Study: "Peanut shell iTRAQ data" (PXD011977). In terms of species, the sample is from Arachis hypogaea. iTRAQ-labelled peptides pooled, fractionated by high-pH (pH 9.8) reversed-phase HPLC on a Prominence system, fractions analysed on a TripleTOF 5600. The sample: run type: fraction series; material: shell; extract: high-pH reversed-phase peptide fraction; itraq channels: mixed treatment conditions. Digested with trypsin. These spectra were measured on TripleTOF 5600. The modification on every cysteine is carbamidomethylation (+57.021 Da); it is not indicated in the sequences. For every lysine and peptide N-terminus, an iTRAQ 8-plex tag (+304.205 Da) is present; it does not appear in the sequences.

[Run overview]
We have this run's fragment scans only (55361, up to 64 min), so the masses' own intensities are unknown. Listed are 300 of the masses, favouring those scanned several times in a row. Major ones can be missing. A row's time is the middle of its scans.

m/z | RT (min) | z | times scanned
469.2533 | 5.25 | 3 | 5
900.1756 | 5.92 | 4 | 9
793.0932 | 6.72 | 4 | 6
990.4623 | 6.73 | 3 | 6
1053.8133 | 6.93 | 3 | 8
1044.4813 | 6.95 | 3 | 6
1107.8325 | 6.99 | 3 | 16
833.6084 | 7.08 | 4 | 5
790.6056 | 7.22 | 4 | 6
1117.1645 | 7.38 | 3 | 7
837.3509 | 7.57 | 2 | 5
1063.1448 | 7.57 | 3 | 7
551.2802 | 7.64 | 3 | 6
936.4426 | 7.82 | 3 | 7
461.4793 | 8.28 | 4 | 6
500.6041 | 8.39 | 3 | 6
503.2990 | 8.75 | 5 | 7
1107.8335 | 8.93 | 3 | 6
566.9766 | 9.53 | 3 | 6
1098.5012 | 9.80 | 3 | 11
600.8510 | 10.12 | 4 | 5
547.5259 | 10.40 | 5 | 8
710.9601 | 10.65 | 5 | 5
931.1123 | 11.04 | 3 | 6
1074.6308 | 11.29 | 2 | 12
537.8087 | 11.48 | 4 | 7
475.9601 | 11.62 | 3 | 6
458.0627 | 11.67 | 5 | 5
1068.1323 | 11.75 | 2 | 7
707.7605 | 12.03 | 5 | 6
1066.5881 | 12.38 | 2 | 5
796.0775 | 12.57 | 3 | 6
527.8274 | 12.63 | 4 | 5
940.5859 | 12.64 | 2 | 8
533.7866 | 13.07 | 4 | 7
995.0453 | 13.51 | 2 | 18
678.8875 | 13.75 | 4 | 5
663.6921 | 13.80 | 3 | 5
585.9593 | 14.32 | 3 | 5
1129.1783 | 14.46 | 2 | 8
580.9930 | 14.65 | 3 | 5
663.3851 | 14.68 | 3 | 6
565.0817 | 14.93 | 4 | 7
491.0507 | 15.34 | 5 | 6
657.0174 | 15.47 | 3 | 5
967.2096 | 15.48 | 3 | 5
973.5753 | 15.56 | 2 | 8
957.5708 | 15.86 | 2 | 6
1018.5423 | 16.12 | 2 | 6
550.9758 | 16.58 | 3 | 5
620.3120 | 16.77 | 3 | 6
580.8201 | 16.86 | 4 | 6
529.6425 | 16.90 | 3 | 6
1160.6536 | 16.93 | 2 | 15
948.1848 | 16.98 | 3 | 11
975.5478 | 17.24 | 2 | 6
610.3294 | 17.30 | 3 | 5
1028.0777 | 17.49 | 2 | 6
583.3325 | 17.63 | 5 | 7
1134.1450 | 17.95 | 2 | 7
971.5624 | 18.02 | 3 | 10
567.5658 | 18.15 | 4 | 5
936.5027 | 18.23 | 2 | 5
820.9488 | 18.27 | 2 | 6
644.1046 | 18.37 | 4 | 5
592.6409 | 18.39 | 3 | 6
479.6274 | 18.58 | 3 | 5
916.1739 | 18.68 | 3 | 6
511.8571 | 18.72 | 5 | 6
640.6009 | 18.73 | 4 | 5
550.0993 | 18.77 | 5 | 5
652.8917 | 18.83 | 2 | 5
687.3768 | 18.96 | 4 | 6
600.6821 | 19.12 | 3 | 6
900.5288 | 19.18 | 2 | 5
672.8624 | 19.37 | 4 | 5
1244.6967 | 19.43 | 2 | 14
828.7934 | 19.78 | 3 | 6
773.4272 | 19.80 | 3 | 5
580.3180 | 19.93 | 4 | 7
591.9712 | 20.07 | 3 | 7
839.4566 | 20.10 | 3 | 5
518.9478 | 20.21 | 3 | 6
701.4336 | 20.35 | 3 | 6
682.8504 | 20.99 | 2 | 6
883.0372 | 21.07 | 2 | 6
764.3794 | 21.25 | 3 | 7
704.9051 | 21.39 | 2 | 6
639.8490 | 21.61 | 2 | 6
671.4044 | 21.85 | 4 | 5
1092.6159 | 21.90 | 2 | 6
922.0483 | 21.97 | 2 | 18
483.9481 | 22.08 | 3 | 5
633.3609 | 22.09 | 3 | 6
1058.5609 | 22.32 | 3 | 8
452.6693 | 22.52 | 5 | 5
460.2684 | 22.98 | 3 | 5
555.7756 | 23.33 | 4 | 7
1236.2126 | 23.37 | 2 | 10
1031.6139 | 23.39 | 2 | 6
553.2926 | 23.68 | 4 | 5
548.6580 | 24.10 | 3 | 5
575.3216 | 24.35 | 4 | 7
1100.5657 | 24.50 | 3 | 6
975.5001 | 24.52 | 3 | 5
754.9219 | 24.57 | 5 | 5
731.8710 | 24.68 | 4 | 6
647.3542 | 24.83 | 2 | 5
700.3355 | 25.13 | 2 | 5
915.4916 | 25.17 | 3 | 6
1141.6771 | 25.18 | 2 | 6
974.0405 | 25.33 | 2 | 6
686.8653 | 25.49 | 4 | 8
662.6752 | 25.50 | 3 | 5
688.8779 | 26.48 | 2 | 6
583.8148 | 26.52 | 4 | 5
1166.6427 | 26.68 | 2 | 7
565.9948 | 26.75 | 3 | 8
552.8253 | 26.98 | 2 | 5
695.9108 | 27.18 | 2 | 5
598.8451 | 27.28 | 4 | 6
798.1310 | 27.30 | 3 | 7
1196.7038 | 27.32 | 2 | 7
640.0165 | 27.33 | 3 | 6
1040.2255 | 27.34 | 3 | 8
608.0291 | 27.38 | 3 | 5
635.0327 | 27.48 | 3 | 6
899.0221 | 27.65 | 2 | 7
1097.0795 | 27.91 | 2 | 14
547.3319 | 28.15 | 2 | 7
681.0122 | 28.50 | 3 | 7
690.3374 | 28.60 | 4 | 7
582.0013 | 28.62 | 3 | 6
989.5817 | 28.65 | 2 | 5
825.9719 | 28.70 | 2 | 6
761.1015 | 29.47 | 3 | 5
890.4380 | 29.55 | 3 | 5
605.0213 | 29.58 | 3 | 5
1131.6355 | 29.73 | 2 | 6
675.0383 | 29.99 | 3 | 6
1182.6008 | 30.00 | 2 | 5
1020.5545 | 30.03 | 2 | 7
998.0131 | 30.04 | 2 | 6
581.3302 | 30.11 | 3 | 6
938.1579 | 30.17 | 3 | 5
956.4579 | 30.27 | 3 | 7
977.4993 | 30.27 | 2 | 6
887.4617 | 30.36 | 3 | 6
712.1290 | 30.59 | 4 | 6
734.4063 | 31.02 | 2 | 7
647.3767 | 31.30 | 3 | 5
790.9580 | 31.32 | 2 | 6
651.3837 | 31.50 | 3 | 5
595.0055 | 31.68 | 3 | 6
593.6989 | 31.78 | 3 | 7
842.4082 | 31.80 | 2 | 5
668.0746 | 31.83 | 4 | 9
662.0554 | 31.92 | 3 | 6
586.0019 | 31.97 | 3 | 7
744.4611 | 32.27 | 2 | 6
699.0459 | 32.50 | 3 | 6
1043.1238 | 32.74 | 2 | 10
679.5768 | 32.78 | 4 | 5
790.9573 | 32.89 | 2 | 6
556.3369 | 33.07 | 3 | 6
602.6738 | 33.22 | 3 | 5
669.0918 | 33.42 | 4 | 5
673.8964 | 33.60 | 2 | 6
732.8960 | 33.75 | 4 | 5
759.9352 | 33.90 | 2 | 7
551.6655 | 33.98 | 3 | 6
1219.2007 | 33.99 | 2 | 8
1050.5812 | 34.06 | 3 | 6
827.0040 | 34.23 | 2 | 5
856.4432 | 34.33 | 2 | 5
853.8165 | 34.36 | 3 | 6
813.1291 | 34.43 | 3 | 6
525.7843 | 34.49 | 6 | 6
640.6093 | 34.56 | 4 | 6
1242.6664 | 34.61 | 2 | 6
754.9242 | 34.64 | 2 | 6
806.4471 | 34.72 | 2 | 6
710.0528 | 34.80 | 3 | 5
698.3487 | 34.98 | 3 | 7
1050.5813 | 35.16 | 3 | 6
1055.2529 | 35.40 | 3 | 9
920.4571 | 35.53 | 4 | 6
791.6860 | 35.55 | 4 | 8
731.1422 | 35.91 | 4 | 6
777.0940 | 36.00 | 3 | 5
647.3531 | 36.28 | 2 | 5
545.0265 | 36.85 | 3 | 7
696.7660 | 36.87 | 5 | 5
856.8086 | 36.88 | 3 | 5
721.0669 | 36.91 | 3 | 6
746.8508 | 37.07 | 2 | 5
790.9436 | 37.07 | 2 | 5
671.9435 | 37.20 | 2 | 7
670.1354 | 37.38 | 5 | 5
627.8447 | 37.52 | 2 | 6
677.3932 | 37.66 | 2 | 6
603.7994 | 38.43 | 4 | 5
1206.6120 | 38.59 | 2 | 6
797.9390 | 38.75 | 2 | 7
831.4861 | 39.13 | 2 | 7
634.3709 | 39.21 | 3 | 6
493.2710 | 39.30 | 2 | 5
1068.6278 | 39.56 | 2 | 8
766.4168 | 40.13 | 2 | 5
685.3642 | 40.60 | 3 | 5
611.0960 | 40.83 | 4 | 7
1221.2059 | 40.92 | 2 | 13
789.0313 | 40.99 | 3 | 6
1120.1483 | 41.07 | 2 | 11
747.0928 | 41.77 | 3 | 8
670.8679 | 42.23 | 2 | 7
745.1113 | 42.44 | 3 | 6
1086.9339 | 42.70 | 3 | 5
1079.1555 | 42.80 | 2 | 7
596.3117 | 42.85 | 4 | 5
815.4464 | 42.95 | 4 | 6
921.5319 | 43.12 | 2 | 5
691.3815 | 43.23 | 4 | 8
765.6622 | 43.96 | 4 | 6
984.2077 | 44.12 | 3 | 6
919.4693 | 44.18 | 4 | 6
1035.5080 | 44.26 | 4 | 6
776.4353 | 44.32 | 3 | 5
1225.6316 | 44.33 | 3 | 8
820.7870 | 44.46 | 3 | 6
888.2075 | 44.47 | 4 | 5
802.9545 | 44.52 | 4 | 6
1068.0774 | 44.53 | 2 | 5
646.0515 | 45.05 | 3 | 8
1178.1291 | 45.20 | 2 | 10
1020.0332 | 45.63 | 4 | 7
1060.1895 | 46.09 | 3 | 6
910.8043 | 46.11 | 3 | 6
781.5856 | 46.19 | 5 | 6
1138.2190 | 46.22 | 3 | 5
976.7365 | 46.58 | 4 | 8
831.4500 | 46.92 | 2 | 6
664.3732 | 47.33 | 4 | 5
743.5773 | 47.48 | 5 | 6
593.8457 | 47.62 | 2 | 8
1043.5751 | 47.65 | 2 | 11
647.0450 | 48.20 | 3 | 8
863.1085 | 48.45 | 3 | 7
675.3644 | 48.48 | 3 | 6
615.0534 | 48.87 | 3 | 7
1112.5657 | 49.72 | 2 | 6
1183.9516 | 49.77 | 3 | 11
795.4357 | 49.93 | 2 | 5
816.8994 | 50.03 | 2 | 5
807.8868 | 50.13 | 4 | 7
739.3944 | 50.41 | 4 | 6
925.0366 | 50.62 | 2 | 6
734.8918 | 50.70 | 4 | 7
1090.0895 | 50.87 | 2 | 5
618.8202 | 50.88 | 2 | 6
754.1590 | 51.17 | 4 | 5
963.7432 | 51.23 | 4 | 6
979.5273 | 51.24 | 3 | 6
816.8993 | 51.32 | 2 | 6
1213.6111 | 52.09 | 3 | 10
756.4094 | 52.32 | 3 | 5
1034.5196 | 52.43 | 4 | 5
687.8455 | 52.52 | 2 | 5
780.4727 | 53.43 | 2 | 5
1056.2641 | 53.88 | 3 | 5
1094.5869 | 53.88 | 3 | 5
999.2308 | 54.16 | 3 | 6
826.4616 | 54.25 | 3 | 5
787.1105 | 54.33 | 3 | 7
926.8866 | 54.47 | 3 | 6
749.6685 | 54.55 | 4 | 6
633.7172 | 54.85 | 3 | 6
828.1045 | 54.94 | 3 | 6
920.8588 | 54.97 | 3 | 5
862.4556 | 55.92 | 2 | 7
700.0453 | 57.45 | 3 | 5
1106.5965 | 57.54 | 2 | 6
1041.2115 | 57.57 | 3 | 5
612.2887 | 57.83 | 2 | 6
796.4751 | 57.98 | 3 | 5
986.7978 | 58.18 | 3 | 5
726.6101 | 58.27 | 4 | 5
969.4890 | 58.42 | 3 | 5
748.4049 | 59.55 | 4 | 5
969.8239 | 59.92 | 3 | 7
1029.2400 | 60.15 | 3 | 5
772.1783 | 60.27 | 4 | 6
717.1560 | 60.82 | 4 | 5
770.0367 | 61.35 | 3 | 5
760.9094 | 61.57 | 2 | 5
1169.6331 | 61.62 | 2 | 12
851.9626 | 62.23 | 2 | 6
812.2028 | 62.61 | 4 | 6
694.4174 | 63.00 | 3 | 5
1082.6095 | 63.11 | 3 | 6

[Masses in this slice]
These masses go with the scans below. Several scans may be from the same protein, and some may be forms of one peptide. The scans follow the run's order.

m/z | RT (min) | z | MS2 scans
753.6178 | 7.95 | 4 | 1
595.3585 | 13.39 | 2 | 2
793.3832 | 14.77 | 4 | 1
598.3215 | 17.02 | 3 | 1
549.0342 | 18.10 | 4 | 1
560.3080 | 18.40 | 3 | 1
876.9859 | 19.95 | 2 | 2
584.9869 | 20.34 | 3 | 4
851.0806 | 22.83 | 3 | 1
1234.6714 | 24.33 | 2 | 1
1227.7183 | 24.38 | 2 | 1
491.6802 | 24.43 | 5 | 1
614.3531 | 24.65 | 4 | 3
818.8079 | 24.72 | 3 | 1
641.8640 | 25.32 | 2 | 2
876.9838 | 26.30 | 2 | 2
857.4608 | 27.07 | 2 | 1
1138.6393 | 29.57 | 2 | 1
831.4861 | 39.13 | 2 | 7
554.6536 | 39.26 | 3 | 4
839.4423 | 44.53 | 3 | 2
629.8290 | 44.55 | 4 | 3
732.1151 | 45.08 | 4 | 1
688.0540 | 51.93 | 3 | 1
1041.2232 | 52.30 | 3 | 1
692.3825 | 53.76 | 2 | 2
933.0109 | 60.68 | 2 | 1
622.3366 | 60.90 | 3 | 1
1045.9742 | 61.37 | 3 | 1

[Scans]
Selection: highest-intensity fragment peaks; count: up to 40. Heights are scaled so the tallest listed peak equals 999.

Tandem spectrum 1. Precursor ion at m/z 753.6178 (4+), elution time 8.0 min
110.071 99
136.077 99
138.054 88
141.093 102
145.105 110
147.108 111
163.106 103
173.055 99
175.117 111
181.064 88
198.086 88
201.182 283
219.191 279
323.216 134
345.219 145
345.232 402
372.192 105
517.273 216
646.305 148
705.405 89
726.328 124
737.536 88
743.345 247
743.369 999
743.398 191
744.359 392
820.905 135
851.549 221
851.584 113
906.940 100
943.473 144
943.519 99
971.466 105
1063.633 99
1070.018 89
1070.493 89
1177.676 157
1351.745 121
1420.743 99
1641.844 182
Peptide candidates:
- KNPDNSSSSDNGEQSIPEGDGIR (high, 99%)
What each peak is: 175.12 is y1, 345.22 is y3, 517.27 is y5, 646.31 is y6, 743.37 is y7, 372.19 is y7++, 943.47 is y9, 851.55 is b2, 1063.63 is b4, 1177.68 is b5, 1351.75 is b7, 820.91 is b10++, 726.33 is y7-NH3, 1420.74 is b8-H2O, 1070.02 is b15-NH3++, 173.06 is internal-GD

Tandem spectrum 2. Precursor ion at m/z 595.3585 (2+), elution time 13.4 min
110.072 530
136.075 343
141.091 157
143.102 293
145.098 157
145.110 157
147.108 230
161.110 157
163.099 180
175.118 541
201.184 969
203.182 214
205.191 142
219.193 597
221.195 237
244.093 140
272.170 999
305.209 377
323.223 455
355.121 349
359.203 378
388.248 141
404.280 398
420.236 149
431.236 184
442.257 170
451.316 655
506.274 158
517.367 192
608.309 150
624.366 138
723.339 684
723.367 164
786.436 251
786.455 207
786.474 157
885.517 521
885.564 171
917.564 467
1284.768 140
Peptide candidates:
- VLLEAQGR (fairly high, 90%)
What each peak is: 175.12 is y1, 431.24 is y4, 786.46 is y7, 404.28 is b1, 517.37 is b2

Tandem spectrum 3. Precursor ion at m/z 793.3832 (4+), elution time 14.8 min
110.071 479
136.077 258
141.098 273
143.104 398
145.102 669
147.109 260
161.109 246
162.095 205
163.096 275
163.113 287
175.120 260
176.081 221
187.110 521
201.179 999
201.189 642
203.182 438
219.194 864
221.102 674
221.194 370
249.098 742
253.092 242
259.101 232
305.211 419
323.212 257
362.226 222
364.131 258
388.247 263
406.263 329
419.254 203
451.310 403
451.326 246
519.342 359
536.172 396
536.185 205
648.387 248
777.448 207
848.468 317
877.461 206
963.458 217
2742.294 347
Peptide candidates:
- TIEEADTDSGKEEQGYHDQLEAP (fairly high, 90%)
What each peak is: 187.11 is y2, 406.26 is b1, 519.34 is b2, 648.39 is b3, 848.47 is b5, 2742.29 is b19, 110.07 is Imm-H, 136.08 is Imm-Y, 305.21 is tag ion

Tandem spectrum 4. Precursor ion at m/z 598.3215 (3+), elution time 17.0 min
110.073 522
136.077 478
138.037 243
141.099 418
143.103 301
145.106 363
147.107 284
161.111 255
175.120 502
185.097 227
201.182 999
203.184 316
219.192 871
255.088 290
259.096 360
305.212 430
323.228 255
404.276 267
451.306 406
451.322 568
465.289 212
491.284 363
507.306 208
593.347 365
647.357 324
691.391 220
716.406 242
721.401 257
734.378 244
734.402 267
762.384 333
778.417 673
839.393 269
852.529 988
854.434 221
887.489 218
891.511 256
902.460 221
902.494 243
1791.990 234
Peptide candidates:
- ADVGSPALGQGVVYR (high, 99%)
What each peak is: 175.12 is y1, 593.35 is y5, 721.40 is y6, 778.42 is y7, 891.51 is y8, 491.28 is b2, 734.40 is b5, 902.49 is b7, 136.08 is Imm-Y, 305.21 is tag ion

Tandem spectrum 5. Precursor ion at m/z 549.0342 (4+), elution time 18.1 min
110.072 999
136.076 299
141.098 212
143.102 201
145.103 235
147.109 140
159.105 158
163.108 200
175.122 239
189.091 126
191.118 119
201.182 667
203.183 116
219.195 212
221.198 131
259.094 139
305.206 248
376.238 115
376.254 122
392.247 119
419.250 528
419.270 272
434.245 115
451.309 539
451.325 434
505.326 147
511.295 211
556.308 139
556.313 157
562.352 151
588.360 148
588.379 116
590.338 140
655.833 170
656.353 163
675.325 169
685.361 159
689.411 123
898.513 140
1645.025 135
Peptide candidates:
- NHEPTPWEYFHK (fairly high, 85%)
What each peak is: 451.33 is y1, 588.38 is y2, 898.51 is y4, 655.83 is y7++, 419.25 is b1, 556.31 is b2, 685.36 is b3, 110.07 is Imm-H, 136.08 is Imm-Y

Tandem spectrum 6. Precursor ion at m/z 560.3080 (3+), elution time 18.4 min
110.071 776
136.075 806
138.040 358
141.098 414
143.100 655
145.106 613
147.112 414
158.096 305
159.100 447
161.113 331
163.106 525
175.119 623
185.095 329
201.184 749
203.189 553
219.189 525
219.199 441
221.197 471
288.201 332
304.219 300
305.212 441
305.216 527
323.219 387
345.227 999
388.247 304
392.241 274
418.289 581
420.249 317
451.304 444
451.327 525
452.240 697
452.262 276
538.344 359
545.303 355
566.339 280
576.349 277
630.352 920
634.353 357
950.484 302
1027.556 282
Peptide candidates:
- M[+15.9949]ISPSNVAVDIGR (high, 99%)
What each peak is: 175.12 is y1, 345.23 is y3, 630.35 is y6, 1027.56 is y10, 452.24 is b1, 950.48 is b6, 634.35 is b3-H2O, 305.21 is tag ion

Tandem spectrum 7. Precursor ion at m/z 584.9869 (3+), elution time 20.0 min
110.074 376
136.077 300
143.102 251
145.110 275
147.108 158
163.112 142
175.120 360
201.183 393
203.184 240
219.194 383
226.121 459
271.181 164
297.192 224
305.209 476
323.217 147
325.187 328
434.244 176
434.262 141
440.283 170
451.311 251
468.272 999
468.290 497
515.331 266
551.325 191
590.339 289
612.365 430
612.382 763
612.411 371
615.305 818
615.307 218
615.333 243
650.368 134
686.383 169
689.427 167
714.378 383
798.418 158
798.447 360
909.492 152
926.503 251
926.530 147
Peptide candidates:
- YM[+15.9949]VIQGEPGAVIR (high, 99%)
What each peak is: 175.12 is y1, 515.33 is y5, 612.38 is y6, 798.45 is y8, 926.50 is y9, 468.27 is b1, 615.31 is b2, 714.38 is b3, 271.18 is y2-NH3, 440.28 is a1, 686.38 is a3, 325.19 is internal-PGAV, 136.08 is Imm-Y

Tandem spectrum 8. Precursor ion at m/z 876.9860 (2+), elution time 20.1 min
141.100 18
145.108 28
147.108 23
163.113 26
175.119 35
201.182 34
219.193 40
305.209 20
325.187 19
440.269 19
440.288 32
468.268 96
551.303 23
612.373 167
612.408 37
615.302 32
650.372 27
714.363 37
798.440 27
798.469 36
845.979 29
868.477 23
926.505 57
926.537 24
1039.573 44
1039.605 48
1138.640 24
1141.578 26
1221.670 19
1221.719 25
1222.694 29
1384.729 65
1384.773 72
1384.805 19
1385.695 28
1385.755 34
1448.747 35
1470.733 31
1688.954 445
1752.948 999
The same neutral mass as scan 7, in a different charge state and at about the same time. Shared peaks include that scan's b1, b2, b3, y1, y6 and y8.
Peptide candidates:
- YM[+15.9949]VIQGEPGAVIR (high, 99%)
What each peak is: 175.12 is y1, 612.37 is y6, 798.44 is y8, 1039.57 is y10, 1138.64 is y11, 468.27 is b1, 615.30 is b2, 714.36 is b3, 1141.58 is b7, 440.29 is y4-H2O, 1221.67 is y12-CH4SO, 551.30 is b2-CH4SO, 650.37 is b3-CH4SO, 305.21 is tag ion

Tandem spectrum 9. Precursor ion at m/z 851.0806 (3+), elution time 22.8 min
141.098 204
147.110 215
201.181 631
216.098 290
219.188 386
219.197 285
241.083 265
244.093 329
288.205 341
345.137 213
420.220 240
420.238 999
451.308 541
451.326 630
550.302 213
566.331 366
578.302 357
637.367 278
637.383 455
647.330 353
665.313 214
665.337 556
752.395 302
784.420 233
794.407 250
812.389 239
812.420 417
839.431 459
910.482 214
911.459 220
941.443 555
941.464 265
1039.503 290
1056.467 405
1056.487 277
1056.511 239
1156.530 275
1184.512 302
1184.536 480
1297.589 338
Peptide candidates:
- DSASFEN[+0.9840]QLSQEASDADK (high, 98%)
What each peak is: 451.33 is y1, 566.33 is y2, 637.38 is y3, 752.40 is y4, 839.43 is y5, 420.22 is y5++, 910.48 is y6, 1039.50 is y7, 420.24 is b1, 578.30 is b3, 665.34 is b4, 812.42 is b5, 941.44 is b6, 1056.49 is b7, 1184.54 is b8, 1297.59 is b9, 647.33 is b4-H2O, 794.41 is b5-H2O, 550.30 is a3, 1156.53 is a8, 216.10 is internal-SQ, 244.09 is internal-N[+0.9840]Q, 345.14 is internal-SQE

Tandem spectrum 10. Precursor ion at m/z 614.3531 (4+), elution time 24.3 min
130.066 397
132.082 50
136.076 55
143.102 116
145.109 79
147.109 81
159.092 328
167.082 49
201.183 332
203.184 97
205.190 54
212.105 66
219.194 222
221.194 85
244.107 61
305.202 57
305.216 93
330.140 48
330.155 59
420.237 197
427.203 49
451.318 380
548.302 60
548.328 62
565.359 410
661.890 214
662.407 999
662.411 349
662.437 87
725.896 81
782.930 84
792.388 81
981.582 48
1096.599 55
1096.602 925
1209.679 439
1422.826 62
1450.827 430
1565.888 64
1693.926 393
Peptide candidates:
- DKEDILQWGVPNK (high, 99%)
What each peak is: 451.32 is y1, 565.36 is y2, 662.41 is y3, 420.24 is b1, 981.58 is b3, 1096.60 is b4, 1209.68 is b5, 661.89 is b6++, 1450.83 is b7, 1693.93 is b9, 548.33 is y2-NH3, 1422.83 is a7, 244.11 is internal-WG, 159.09 is Imm-W

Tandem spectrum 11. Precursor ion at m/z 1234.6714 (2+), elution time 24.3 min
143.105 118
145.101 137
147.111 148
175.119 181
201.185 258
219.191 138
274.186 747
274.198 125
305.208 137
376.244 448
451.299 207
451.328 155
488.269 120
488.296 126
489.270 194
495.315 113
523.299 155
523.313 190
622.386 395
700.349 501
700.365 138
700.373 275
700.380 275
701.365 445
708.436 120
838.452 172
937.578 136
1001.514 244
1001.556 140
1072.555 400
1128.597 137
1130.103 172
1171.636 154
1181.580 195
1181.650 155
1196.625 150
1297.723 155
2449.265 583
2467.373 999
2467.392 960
Peptide candidates:
- AFVSEYAVTGSDAGTGSLK (high, 99%)
What each peak is: 708.44 is y4, 1196.63 is y10, 376.24 is b1, 523.31 is b2, 622.39 is b3, 838.45 is b5, 1001.51 is b6, 1072.56 is b7, 1171.64 is b8, 495.32 is a2, 305.21 is tag ion

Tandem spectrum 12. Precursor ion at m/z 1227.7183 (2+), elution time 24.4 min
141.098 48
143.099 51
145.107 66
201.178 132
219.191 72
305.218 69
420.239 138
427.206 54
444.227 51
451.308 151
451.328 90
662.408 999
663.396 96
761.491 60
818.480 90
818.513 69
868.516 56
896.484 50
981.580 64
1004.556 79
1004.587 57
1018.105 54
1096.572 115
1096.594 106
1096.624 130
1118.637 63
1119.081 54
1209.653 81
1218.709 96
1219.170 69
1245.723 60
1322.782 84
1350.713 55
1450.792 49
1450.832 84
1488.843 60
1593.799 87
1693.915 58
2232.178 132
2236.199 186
Same neutral mass as scan 10, in a different charge state and at about the same time. Recurring here: that scan's b1, b3, b4, b7, b9 and y3.
Peptide candidates:
- DKEDILQWGVPNK (high, 99%)
What each peak is: 662.41 is y3, 761.49 is y4, 818.51 is y5, 1004.59 is y6, 1245.72 is y8, 1018.11 is y12++, 420.24 is b1, 981.58 is b3, 1096.62 is b4, 1322.78 is b6, 1450.83 is b7, 1693.92 is b9, 1218.71 is precursor-H2O++

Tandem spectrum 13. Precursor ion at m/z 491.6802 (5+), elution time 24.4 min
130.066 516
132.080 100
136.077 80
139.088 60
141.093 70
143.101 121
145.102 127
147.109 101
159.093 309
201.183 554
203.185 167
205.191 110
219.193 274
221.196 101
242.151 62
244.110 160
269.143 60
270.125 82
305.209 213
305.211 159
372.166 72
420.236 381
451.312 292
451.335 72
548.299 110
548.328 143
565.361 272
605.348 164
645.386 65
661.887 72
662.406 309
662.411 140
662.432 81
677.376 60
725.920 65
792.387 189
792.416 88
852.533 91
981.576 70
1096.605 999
Same neutral mass as scan 10, in a different charge state and at about the same time. Recurring here: scan 10's b1, b3, b4, b6++, y1, y2 and y3.
Peptide candidates:
- DKEDILQWGVPNK (high, 99%)
What each peak is: 451.31 is y1, 565.36 is y2, 662.41 is y3, 420.24 is b1, 852.53 is b2, 981.58 is b3, 1096.61 is b4, 605.35 is b5++, 661.89 is b6++, 725.92 is b7++, 548.33 is y2-NH3, 645.39 is y3-NH3, 242.15 is internal-LQ, 372.17 is internal-QWG, 677.38 is internal-KED, 159.09 is Imm-W, 305.21 is tag ion

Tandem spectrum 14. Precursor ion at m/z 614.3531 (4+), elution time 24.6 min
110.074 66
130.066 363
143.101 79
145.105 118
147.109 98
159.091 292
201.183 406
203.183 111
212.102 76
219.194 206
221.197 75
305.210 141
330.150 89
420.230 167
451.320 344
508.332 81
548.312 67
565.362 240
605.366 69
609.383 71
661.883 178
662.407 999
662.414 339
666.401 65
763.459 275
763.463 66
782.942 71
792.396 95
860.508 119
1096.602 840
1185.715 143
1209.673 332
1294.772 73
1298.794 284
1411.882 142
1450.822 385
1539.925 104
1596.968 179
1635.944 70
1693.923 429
Same precursor as scan 10 and at about the same time. Recurring here: scan 10's b4, b5, b6++, b7, b9, y1, y2 and y3.
Peptide candidates:
- DKEDILQWGVPNK (high, 99%)
What each peak is: 451.32 is y1, 565.36 is y2, 662.41 is y3, 420.23 is b1, 1096.60 is b4, 1209.67 is b5, 661.88 is b6++, 1450.82 is b7, 1693.92 is b9, 212.10 is internal-PN, 159.09 is Imm-W, 305.21 is tag ion
Apparently also in the isolation window: SVLQRPISLIQGPPGTGK/4 at m/z 614.87, with 508.33 is y2, 609.38 is y3, 666.40 is y4, 763.46 is y5, 860.51 is y6, 1185.72 is b8, 1298.79 is b9, 1411.88 is b10, 1596.97 is b12

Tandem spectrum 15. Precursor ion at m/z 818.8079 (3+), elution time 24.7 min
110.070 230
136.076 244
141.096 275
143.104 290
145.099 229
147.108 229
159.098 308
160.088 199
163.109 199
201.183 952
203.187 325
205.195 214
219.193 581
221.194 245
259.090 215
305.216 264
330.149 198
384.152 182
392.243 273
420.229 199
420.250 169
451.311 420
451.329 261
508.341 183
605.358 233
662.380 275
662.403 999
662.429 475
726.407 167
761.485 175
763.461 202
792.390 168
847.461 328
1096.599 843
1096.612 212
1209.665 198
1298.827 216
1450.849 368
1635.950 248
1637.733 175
Same neutral mass as scan 10, in a different charge state and at about the same time. Shared peaks include scan 10's b4, b7, y1 and y3.
Peptide candidates:
- DKEDILQWGVPNK (high, 99%)
What each peak is: 451.31 is y1, 662.40 is y3, 761.49 is y4, 1096.61 is b4, 605.36 is b5++, 1450.85 is b7, 847.46 is b9++, 392.24 is a1, 305.22 is tag ion

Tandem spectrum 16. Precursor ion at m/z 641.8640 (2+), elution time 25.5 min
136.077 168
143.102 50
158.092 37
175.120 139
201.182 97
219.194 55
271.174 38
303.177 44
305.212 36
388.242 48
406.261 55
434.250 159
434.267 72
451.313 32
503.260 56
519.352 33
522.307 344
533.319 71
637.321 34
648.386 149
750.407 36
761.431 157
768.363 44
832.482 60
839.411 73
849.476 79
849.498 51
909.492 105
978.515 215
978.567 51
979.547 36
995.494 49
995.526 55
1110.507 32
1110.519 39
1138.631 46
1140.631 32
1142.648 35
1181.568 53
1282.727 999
Peptide candidates:
- EVLDAYLR (fairly high, 95%)
What each peak is: 175.12 is y1, 522.31 is y4, 637.32 is y5, 750.41 is y6, 849.48 is y7, 434.25 is b1, 533.32 is b2, 761.43 is b4, 832.48 is b5, 995.53 is b6, 158.09 is y1-NH3, 271.17 is y2-NH3, 406.26 is a1, 1282.73 is precursor, 136.08 is Imm-Y, 305.21 is tag ion

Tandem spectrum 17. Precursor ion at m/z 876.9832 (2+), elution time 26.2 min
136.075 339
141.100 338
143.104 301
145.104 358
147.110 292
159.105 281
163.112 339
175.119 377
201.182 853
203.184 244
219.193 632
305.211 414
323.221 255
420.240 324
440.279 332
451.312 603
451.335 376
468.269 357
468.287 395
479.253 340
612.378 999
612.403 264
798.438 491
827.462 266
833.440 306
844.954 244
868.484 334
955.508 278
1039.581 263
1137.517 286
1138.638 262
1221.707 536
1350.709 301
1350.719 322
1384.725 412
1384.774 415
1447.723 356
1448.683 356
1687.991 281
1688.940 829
The same precursor as scan 8, but 6 min later. Recurring here: that scan's b1, y1, y6, y8, y10 and y11.
Peptide candidates:
- YM[+15.9949]VIQGEPGAVIR (high, 99%)
What each peak is: 175.12 is y1, 612.38 is y6, 798.44 is y8, 1039.58 is y10, 1138.64 is y11, 468.27 is b1, 827.46 is b4, 955.51 is b5, 1447.72 is b11-H2O, 440.28 is a1, 868.48 is precursor-NH3++, 136.08 is Imm-Y, 305.21 is tag ion

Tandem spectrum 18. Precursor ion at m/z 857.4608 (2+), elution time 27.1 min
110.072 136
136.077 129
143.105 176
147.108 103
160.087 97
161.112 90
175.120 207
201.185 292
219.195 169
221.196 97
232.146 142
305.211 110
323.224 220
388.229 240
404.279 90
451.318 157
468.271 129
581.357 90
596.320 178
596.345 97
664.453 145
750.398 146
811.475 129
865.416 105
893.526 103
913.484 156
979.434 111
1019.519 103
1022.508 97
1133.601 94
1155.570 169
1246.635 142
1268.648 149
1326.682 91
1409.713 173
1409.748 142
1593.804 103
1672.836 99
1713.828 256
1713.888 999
Peptide candidates:
- YIIETGMVDVNR (fairly high, 90%)
What each peak is: 175.12 is y1, 388.23 is y3, 1246.64 is y11, 468.27 is b1, 581.36 is b2, 1326.68 is b9, 136.08 is Imm-Y, 305.21 is tag ion

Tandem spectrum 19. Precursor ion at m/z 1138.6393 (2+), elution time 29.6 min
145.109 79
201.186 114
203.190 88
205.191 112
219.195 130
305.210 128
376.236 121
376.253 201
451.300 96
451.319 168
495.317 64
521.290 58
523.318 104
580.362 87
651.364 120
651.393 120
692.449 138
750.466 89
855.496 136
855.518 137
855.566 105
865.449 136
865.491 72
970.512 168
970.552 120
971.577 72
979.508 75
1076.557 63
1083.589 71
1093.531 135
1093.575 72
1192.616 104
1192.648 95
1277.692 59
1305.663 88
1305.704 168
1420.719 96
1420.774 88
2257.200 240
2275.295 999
Peptide candidates:
- AFQVDNNVIN[+0.9840]YLQK at M+1 (fairly high, 85%)
What each peak is: 451.32 is y1, 692.45 is y3, 855.52 is y4, 970.55 is y5, 376.25 is b1, 523.32 is b2, 651.36 is b3, 979.51 is b6, 1093.58 is b7, 1192.62 is b8, 1305.70 is b9, 1420.72 is b10, 495.32 is a2, 305.21 is tag ion

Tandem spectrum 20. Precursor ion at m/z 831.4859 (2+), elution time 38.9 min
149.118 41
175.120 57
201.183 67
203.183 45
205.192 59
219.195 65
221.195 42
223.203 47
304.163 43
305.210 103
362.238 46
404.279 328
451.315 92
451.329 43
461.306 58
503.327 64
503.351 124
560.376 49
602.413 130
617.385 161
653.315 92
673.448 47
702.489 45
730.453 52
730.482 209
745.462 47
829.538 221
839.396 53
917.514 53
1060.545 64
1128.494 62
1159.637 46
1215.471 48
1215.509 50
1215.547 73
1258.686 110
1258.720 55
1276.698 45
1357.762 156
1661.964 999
Peptide candidates:
- VVVAEDFFK (high, 99%)
What each peak is: 451.32 is y1, 745.46 is y3, 1060.55 is y6, 1159.64 is y7, 1258.69 is y8, 404.28 is b1, 503.35 is b2, 602.41 is b3, 673.45 is b4, 917.51 is b6, 1661.96 is precursor, 305.21 is tag ion
Apparently also in the isolation window: GVVGLVFGNESSSDADSYVER/3 at m/z 831.08, with 617.39 is b4, 653.32 is y5, 829.54 is b6, 1215.51 is y11

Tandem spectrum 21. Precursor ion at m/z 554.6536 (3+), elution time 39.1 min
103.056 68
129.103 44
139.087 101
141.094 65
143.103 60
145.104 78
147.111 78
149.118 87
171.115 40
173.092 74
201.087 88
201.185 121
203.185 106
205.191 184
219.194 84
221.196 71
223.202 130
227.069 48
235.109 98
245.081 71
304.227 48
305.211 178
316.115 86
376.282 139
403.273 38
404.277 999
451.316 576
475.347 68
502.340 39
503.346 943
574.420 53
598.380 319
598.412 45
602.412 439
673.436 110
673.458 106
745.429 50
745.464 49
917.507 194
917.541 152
The same neutral mass as scan 20, at another charge and at about the same time. Shared peaks include that scan's b1, b2, b3, b4, y1 and y3.
Peptide candidates:
- VVVAEDFFK (high, 99%)
What each peak is: 451.32 is y1, 598.38 is y2, 745.46 is y3, 404.28 is b1, 503.35 is b2, 602.41 is b3, 673.46 is b4, 917.54 is b6, 376.28 is a1, 475.35 is a2, 574.42 is a3, 173.09 is internal-AE-CO, 201.09 is internal-AE, 305.21 is tag ion

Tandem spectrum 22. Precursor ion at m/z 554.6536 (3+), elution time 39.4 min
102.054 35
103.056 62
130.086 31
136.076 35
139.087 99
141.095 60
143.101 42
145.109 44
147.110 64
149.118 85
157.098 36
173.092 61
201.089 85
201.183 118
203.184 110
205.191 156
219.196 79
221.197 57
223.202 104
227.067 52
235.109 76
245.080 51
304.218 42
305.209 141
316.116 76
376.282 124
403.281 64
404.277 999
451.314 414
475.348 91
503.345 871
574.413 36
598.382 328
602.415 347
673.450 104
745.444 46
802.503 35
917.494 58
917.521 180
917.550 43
Same precursor as scan 21 and at about the same time. Recurring here: scan 21's b1, b2, b3, b4, b6, y1 and y2.
Peptide candidates:
- VVVAEDFFK (high, 99%)
What each peak is: 451.31 is y1, 598.38 is y2, 745.44 is y3, 404.28 is b1, 503.35 is b2, 602.42 is b3, 673.45 is b4, 802.50 is b5, 917.52 is b6, 376.28 is a1, 475.35 is a2, 574.41 is a3, 102.05 is Imm-E, 305.21 is tag ion

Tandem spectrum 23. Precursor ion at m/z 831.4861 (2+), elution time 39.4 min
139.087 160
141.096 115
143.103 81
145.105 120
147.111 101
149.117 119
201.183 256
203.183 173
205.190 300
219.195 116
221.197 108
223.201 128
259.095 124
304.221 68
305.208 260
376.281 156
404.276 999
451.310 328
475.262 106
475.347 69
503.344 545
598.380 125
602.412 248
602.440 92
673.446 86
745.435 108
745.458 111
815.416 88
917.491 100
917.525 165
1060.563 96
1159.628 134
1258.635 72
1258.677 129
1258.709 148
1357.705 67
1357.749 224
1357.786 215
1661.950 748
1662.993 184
Same precursor as scan 20. Shared peaks include that scan's b3, b4, b6, y1, y3, y6, y7 and y8.
Peptide candidates:
- VVVAEDFFK (high, 99%)
What each peak is: 451.31 is y1, 598.38 is y2, 745.46 is y3, 1060.56 is y6, 1159.63 is y7, 1258.71 is y8, 404.28 is b1, 503.34 is b2, 602.41 is b3, 673.45 is b4, 917.53 is b6, 376.28 is a1, 475.35 is a2, 1661.95 is precursor, 305.21 is tag ion

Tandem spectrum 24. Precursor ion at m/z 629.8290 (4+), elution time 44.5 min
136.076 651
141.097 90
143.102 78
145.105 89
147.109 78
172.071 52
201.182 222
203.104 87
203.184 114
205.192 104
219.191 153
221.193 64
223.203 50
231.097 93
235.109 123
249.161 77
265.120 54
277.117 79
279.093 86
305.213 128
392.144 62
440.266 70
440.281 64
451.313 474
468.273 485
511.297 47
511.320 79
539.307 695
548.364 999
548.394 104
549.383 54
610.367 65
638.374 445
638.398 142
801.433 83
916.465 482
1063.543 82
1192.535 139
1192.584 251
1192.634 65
Peptide candidates:
- YAVYDFEYLTEGNVPK (high, 99%)
What each peak is: 451.31 is y1, 548.36 is y2, 468.27 is b1, 539.31 is b2, 638.37 is b3, 801.43 is b4, 916.47 is b5, 1063.54 is b6, 1192.58 is b7, 440.28 is a1, 511.32 is a2, 172.07 is internal-GN, 231.10 is internal-TE, 277.12 is internal-FE, 279.09 is internal-YD, 392.14 is internal-DFE, 136.08 is Imm-Y

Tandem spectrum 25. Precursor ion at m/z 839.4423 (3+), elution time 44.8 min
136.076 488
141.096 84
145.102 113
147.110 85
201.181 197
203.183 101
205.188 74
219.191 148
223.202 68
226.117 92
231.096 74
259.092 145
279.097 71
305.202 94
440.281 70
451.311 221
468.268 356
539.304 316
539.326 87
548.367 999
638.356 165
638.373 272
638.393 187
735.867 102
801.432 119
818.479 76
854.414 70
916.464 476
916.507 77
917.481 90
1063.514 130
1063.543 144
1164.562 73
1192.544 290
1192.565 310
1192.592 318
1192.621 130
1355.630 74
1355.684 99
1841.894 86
The same neutral mass as scan 24, in a different charge state and at about the same time. Shared peaks include scan 24's b2, b3, b4, b5, b6, b7, y1 and y2.
Peptide candidates:
- YAVYDFEYLTEGNVPK (high, 99%)
What each peak is: 451.31 is y1, 548.37 is y2, 818.48 is y5, 468.27 is b1, 539.30 is b2, 638.37 is b3, 801.43 is b4, 916.46 is b5, 1063.54 is b6, 1192.59 is b7, 1355.63 is b8, 440.28 is a1, 231.10 is internal-TE, 136.08 is Imm-Y

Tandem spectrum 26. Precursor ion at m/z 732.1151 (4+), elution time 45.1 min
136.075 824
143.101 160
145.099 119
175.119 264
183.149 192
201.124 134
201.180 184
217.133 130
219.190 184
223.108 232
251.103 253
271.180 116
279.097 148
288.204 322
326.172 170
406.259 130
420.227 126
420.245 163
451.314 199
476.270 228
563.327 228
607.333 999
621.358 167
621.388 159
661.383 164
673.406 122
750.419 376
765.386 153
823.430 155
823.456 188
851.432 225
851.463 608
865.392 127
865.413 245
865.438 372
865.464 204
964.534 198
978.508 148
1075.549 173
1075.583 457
Peptide candidates:
- TSGGPFIATSYDYDAPIDEYGIIR (fairly high, 90%)
What each peak is: 175.12 is y1, 288.20 is y2, 750.42 is y6, 865.44 is y7, 978.51 is y8, 1075.58 is y9, 406.26 is b1, 607.33 is b4, 851.46 is b6, 964.53 is b7, 271.18 is y2-NH3, 823.46 is a6, 223.11 is internal-SY-CO, 251.10 is internal-SY, 279.10 is internal-YD, 326.17 is internal-PID, 136.08 is Imm-Y

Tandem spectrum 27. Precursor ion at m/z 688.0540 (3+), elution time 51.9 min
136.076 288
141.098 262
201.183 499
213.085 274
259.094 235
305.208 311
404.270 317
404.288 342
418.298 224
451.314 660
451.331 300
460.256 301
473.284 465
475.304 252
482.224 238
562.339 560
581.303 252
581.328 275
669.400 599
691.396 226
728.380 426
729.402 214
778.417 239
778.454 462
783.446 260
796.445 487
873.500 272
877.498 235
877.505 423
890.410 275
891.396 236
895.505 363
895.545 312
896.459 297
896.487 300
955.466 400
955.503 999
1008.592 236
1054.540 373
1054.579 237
Peptide candidates:
- VSAFSVLVGDNPVANLR (high, 99%)
What each peak is: 473.28 is y4, 669.40 is y6, 783.45 is y7, 955.50 is y9, 1054.58 is y10, 404.29 is b1, 796.45 is b5, 895.51 is b6, 1008.59 is b7, 691.40 is b4-H2O, 778.45 is b5-H2O, 877.51 is b6-H2O

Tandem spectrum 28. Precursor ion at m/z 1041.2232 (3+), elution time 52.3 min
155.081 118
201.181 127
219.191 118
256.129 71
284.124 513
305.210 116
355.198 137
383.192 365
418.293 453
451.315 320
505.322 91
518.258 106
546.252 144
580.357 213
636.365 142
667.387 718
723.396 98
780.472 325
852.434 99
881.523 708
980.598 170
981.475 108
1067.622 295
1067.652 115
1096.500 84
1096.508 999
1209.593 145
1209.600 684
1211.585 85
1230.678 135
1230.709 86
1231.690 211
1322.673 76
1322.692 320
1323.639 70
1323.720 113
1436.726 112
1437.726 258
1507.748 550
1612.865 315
Peptide candidates:
- ISMSEEDLLNGP[+15.9949]GEVYSVTLSEK (high, 99%)
What each peak is: 451.32 is y1, 580.36 is y2, 667.39 is y3, 780.47 is y4, 881.52 is y5, 980.60 is y6, 1067.62 is y7, 1230.68 is y8, 418.29 is b1, 505.32 is b2, 636.37 is b3, 723.40 is b4, 852.43 is b5, 981.48 is b6, 1096.51 is b7, 1209.60 is b8, 1322.67 is b9, 1436.73 is b10, 305.21 is tag ion

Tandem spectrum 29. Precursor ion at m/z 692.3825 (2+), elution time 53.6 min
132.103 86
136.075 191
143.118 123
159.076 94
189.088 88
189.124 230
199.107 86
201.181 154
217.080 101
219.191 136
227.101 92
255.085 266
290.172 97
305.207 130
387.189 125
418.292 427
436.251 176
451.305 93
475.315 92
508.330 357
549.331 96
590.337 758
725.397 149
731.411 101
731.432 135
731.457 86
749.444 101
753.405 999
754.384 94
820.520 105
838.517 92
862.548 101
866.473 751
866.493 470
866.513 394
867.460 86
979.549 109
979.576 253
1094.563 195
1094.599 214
Peptide candidates:
- LGDYLIDTGL (high, 99%)
What each peak is: 132.10 is y1, 189.12 is y2, 290.17 is y3, 418.29 is b1, 475.32 is b2, 590.34 is b3, 753.41 is b4, 866.49 is b5, 979.58 is b6, 1094.60 is b7, 387.19 is y4-H2O, 159.08 is internal-TG, 189.09 is internal-DT-CO, 217.08 is internal-DT, 136.08 is Imm-Y

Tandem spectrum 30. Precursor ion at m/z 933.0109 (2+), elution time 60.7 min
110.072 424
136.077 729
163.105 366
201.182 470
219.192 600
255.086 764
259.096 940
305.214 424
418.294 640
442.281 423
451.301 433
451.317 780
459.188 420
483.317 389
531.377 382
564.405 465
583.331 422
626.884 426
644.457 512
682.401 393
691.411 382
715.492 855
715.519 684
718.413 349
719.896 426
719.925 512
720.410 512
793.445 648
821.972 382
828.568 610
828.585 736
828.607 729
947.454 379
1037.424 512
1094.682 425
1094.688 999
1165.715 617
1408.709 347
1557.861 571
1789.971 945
Peptide candidates:
- LLLAIHEASEGFGFG (high, 99%)
What each peak is: 1037.42 is y10, 418.29 is b1, 531.38 is b2, 644.46 is b3, 715.49 is b4, 828.59 is b5, 1094.69 is b7, 1165.72 is b8, 626.88 is b9++, 691.41 is b10++, 719.93 is b11++, 793.45 is b12++, 821.97 is b13++, 1789.97 is b14, 682.40 is b10-H2O++, 110.07 is Imm-H, 305.21 is tag ion

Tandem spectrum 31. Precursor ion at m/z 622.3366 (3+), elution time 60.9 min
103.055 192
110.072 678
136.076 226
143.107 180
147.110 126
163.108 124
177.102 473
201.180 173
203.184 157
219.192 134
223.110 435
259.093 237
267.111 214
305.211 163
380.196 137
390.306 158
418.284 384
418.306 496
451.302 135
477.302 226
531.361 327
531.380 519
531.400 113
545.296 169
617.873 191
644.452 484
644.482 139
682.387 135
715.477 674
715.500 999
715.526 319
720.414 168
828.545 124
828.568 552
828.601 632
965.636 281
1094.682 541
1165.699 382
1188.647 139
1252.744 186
The same neutral mass as scan 30, at another charge and at about the same time. Shared peaks include scan 30's b2, b3, b4, b5 and b7.
Peptide candidates:
- LLLAIHEASEGFGFG (high, 99%)
What each peak is: 223.11 is y2, 531.38 is b2, 644.45 is b3, 715.50 is b4, 828.60 is b5, 965.64 is b6, 1094.68 is b7, 1252.74 is b9, 617.87 is b9-H2O++, 682.39 is b10-H2O++, 390.31 is a1, 110.07 is Imm-H, 305.21 is tag ion

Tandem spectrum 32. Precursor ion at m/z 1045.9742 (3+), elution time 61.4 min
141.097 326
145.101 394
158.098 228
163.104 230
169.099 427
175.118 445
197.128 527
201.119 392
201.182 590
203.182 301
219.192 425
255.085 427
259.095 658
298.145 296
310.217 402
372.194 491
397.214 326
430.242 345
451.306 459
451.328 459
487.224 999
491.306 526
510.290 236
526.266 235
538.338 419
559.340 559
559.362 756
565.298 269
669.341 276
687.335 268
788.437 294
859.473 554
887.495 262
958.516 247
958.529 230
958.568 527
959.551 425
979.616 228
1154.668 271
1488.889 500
Peptide candidates:
- SVPAEAVPVLLPAVPAEVILNTLSK (fairly high, 90%)
What each peak is: 979.62 is y6, 1488.89 is y11, 491.31 is b2, 788.44 is b5, 859.47 is b6, 958.57 is b7, 1154.67 is b9, 538.34 is y7-NH3++, 510.29 is internal-PAEVI, 565.30 is internal-PAEAVP

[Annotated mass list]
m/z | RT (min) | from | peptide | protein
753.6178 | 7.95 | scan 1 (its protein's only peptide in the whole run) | KNPDNSSSSDNGEQSIPEGDGIR | Uncharacterized protein (A0A445A1H7) (rests on one peptide)
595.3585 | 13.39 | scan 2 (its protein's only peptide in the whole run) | VLLEAQGR | MHD domain-containing protein (A0A445DPR4) (rests on one peptide)
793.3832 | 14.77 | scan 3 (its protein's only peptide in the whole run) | TIEEADTDSGKEEQGYHDQLEAP | RRM domain-containing protein (A0A445BMC1) (rests on one peptide)
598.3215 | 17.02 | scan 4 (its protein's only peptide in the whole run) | ADVGSPALGQGVVYR | a variant or close relative of DNA helicase (A0A445CLH4) (rests on one peptide)
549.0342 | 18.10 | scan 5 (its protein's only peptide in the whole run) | NHEPTPWEYFHK | Protein kinase domain-containing protein (A0A444Y0H8) (rests on one peptide)
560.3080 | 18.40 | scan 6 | M[+15.9949]ISPSNVAVDIGR | Geranylgeranyl diphosphate reductase, chloroplastic (A0A445EJB4)
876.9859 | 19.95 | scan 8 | YM[+15.9949]VIQGEPGAVIR | Profilin (A0A444YZM4)
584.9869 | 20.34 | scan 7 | YM[+15.9949]VIQGEPGAVIR | Profilin (A0A444YZM4)
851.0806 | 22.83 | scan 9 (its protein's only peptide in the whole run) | DSASFEN[+0.9840]QLSQEASDADK | NADPH-protochlorophyllide oxidoreductase (A0A445A3V0) (rests on one peptide)
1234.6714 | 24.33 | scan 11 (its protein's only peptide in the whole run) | AFVSEYAVTGSDAGTGSLK | non-reducing end alpha-L-arabinofuranosidase (A0A445CRN7) (rests on one peptide)
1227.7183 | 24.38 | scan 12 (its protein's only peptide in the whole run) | DKEDILQWGVPNK | Pyruvate kinase (A0A445D3V5) (rests on one peptide)
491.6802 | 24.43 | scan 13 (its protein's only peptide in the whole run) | DKEDILQWGVPNK | Pyruvate kinase (A0A445D3V5) (rests on one peptide)
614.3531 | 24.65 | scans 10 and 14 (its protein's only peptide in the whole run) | DKEDILQWGVPNK | Pyruvate kinase (A0A445D3V5) (rests on one peptide)
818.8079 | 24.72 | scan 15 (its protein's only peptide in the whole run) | DKEDILQWGVPNK | Pyruvate kinase (A0A445D3V5) (rests on one peptide)
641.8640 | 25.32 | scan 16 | EVLDAYLR | Geranylgeranyl diphosphate reductase, chloroplastic (A0A445EJB4)
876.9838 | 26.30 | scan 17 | YM[+15.9949]VIQGEPGAVIR | Profilin (A0A444YZM4)
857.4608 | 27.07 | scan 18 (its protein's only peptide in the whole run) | YIIETGMVDVNR | C3H1-type domain-containing protein (A0A444YDI8) (rests on one peptide)
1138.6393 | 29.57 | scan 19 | AFQVDNNVIN[+0.9840]YLQK at M+1 | Germin-like protein (A0A445CP63)
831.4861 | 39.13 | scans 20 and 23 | VVVAEDFFK | a variant or close relative of Germin-like protein (A0A445CP63)
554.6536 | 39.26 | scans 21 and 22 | VVVAEDFFK | a variant or close relative of Germin-like protein (A0A445CP63)
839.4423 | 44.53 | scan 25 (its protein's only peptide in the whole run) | YAVYDFEYLTEGNVPK | ADF-H domain-containing protein (A0A444ZRA0) (rests on one peptide)
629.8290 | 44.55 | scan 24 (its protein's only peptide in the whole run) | YAVYDFEYLTEGNVPK | ADF-H domain-containing protein (A0A444ZRA0) (rests on one peptide)
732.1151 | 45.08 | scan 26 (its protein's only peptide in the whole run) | TSGGPFIATSYDYDAPIDEYGIIR | Beta-galactosidase (A0A445BVV8) (rests on one peptide)
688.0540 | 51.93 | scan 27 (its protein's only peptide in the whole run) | VSAFSVLVGDNPVANLR | CCAAT/enhancer-binding protein zeta (A0A6B9V9F3) (rests on one peptide)
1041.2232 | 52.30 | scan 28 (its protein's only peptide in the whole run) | ISMSEEDLLNGP[+15.9949]GEVYSVTLSEK | Plastocyanin (A0A445BRM4) (rests on one peptide)
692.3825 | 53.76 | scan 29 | LGDYLIDTGL | Profilin (A0A444YZM4)
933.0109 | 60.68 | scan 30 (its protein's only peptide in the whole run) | LLLAIHEASEGFGFG | HECT-type E3 ubiquitin transferase (A0A444ZT46) (rests on one peptide)
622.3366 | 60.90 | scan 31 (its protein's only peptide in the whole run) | LLLAIHEASEGFGFG | HECT-type E3 ubiquitin transferase (A0A444ZT46) (rests on one peptide)
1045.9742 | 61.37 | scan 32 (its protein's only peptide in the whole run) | SVPAEAVPVLLPAVPAEVILNTLSK | NADH dehydrogenase (Ubiquinone) complex I, assembly factor 6 (A0A445ERA3) (rests on one peptide)

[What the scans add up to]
- Scans 6 and 16: 2 peptides of Geranylgeranyl diphosphate reductase, chloroplastic (Ahy_A01g000099, A0A445EJB4). These scans cover residues 119-131 and 145-152 of its 464 residues.
- Scans 7, 8, 17 and 29: 2 peptides of Profilin (Ahy_B05g074696, A0A444YZM4). These scans cover residues 74-86 and 270-279 of its 279 residues.
- Scans 19, 20, 21, 22 and 23: 2 peptides of Germin-like protein (Ahy_A06g027602, A0A445CP63) or of its close relatives.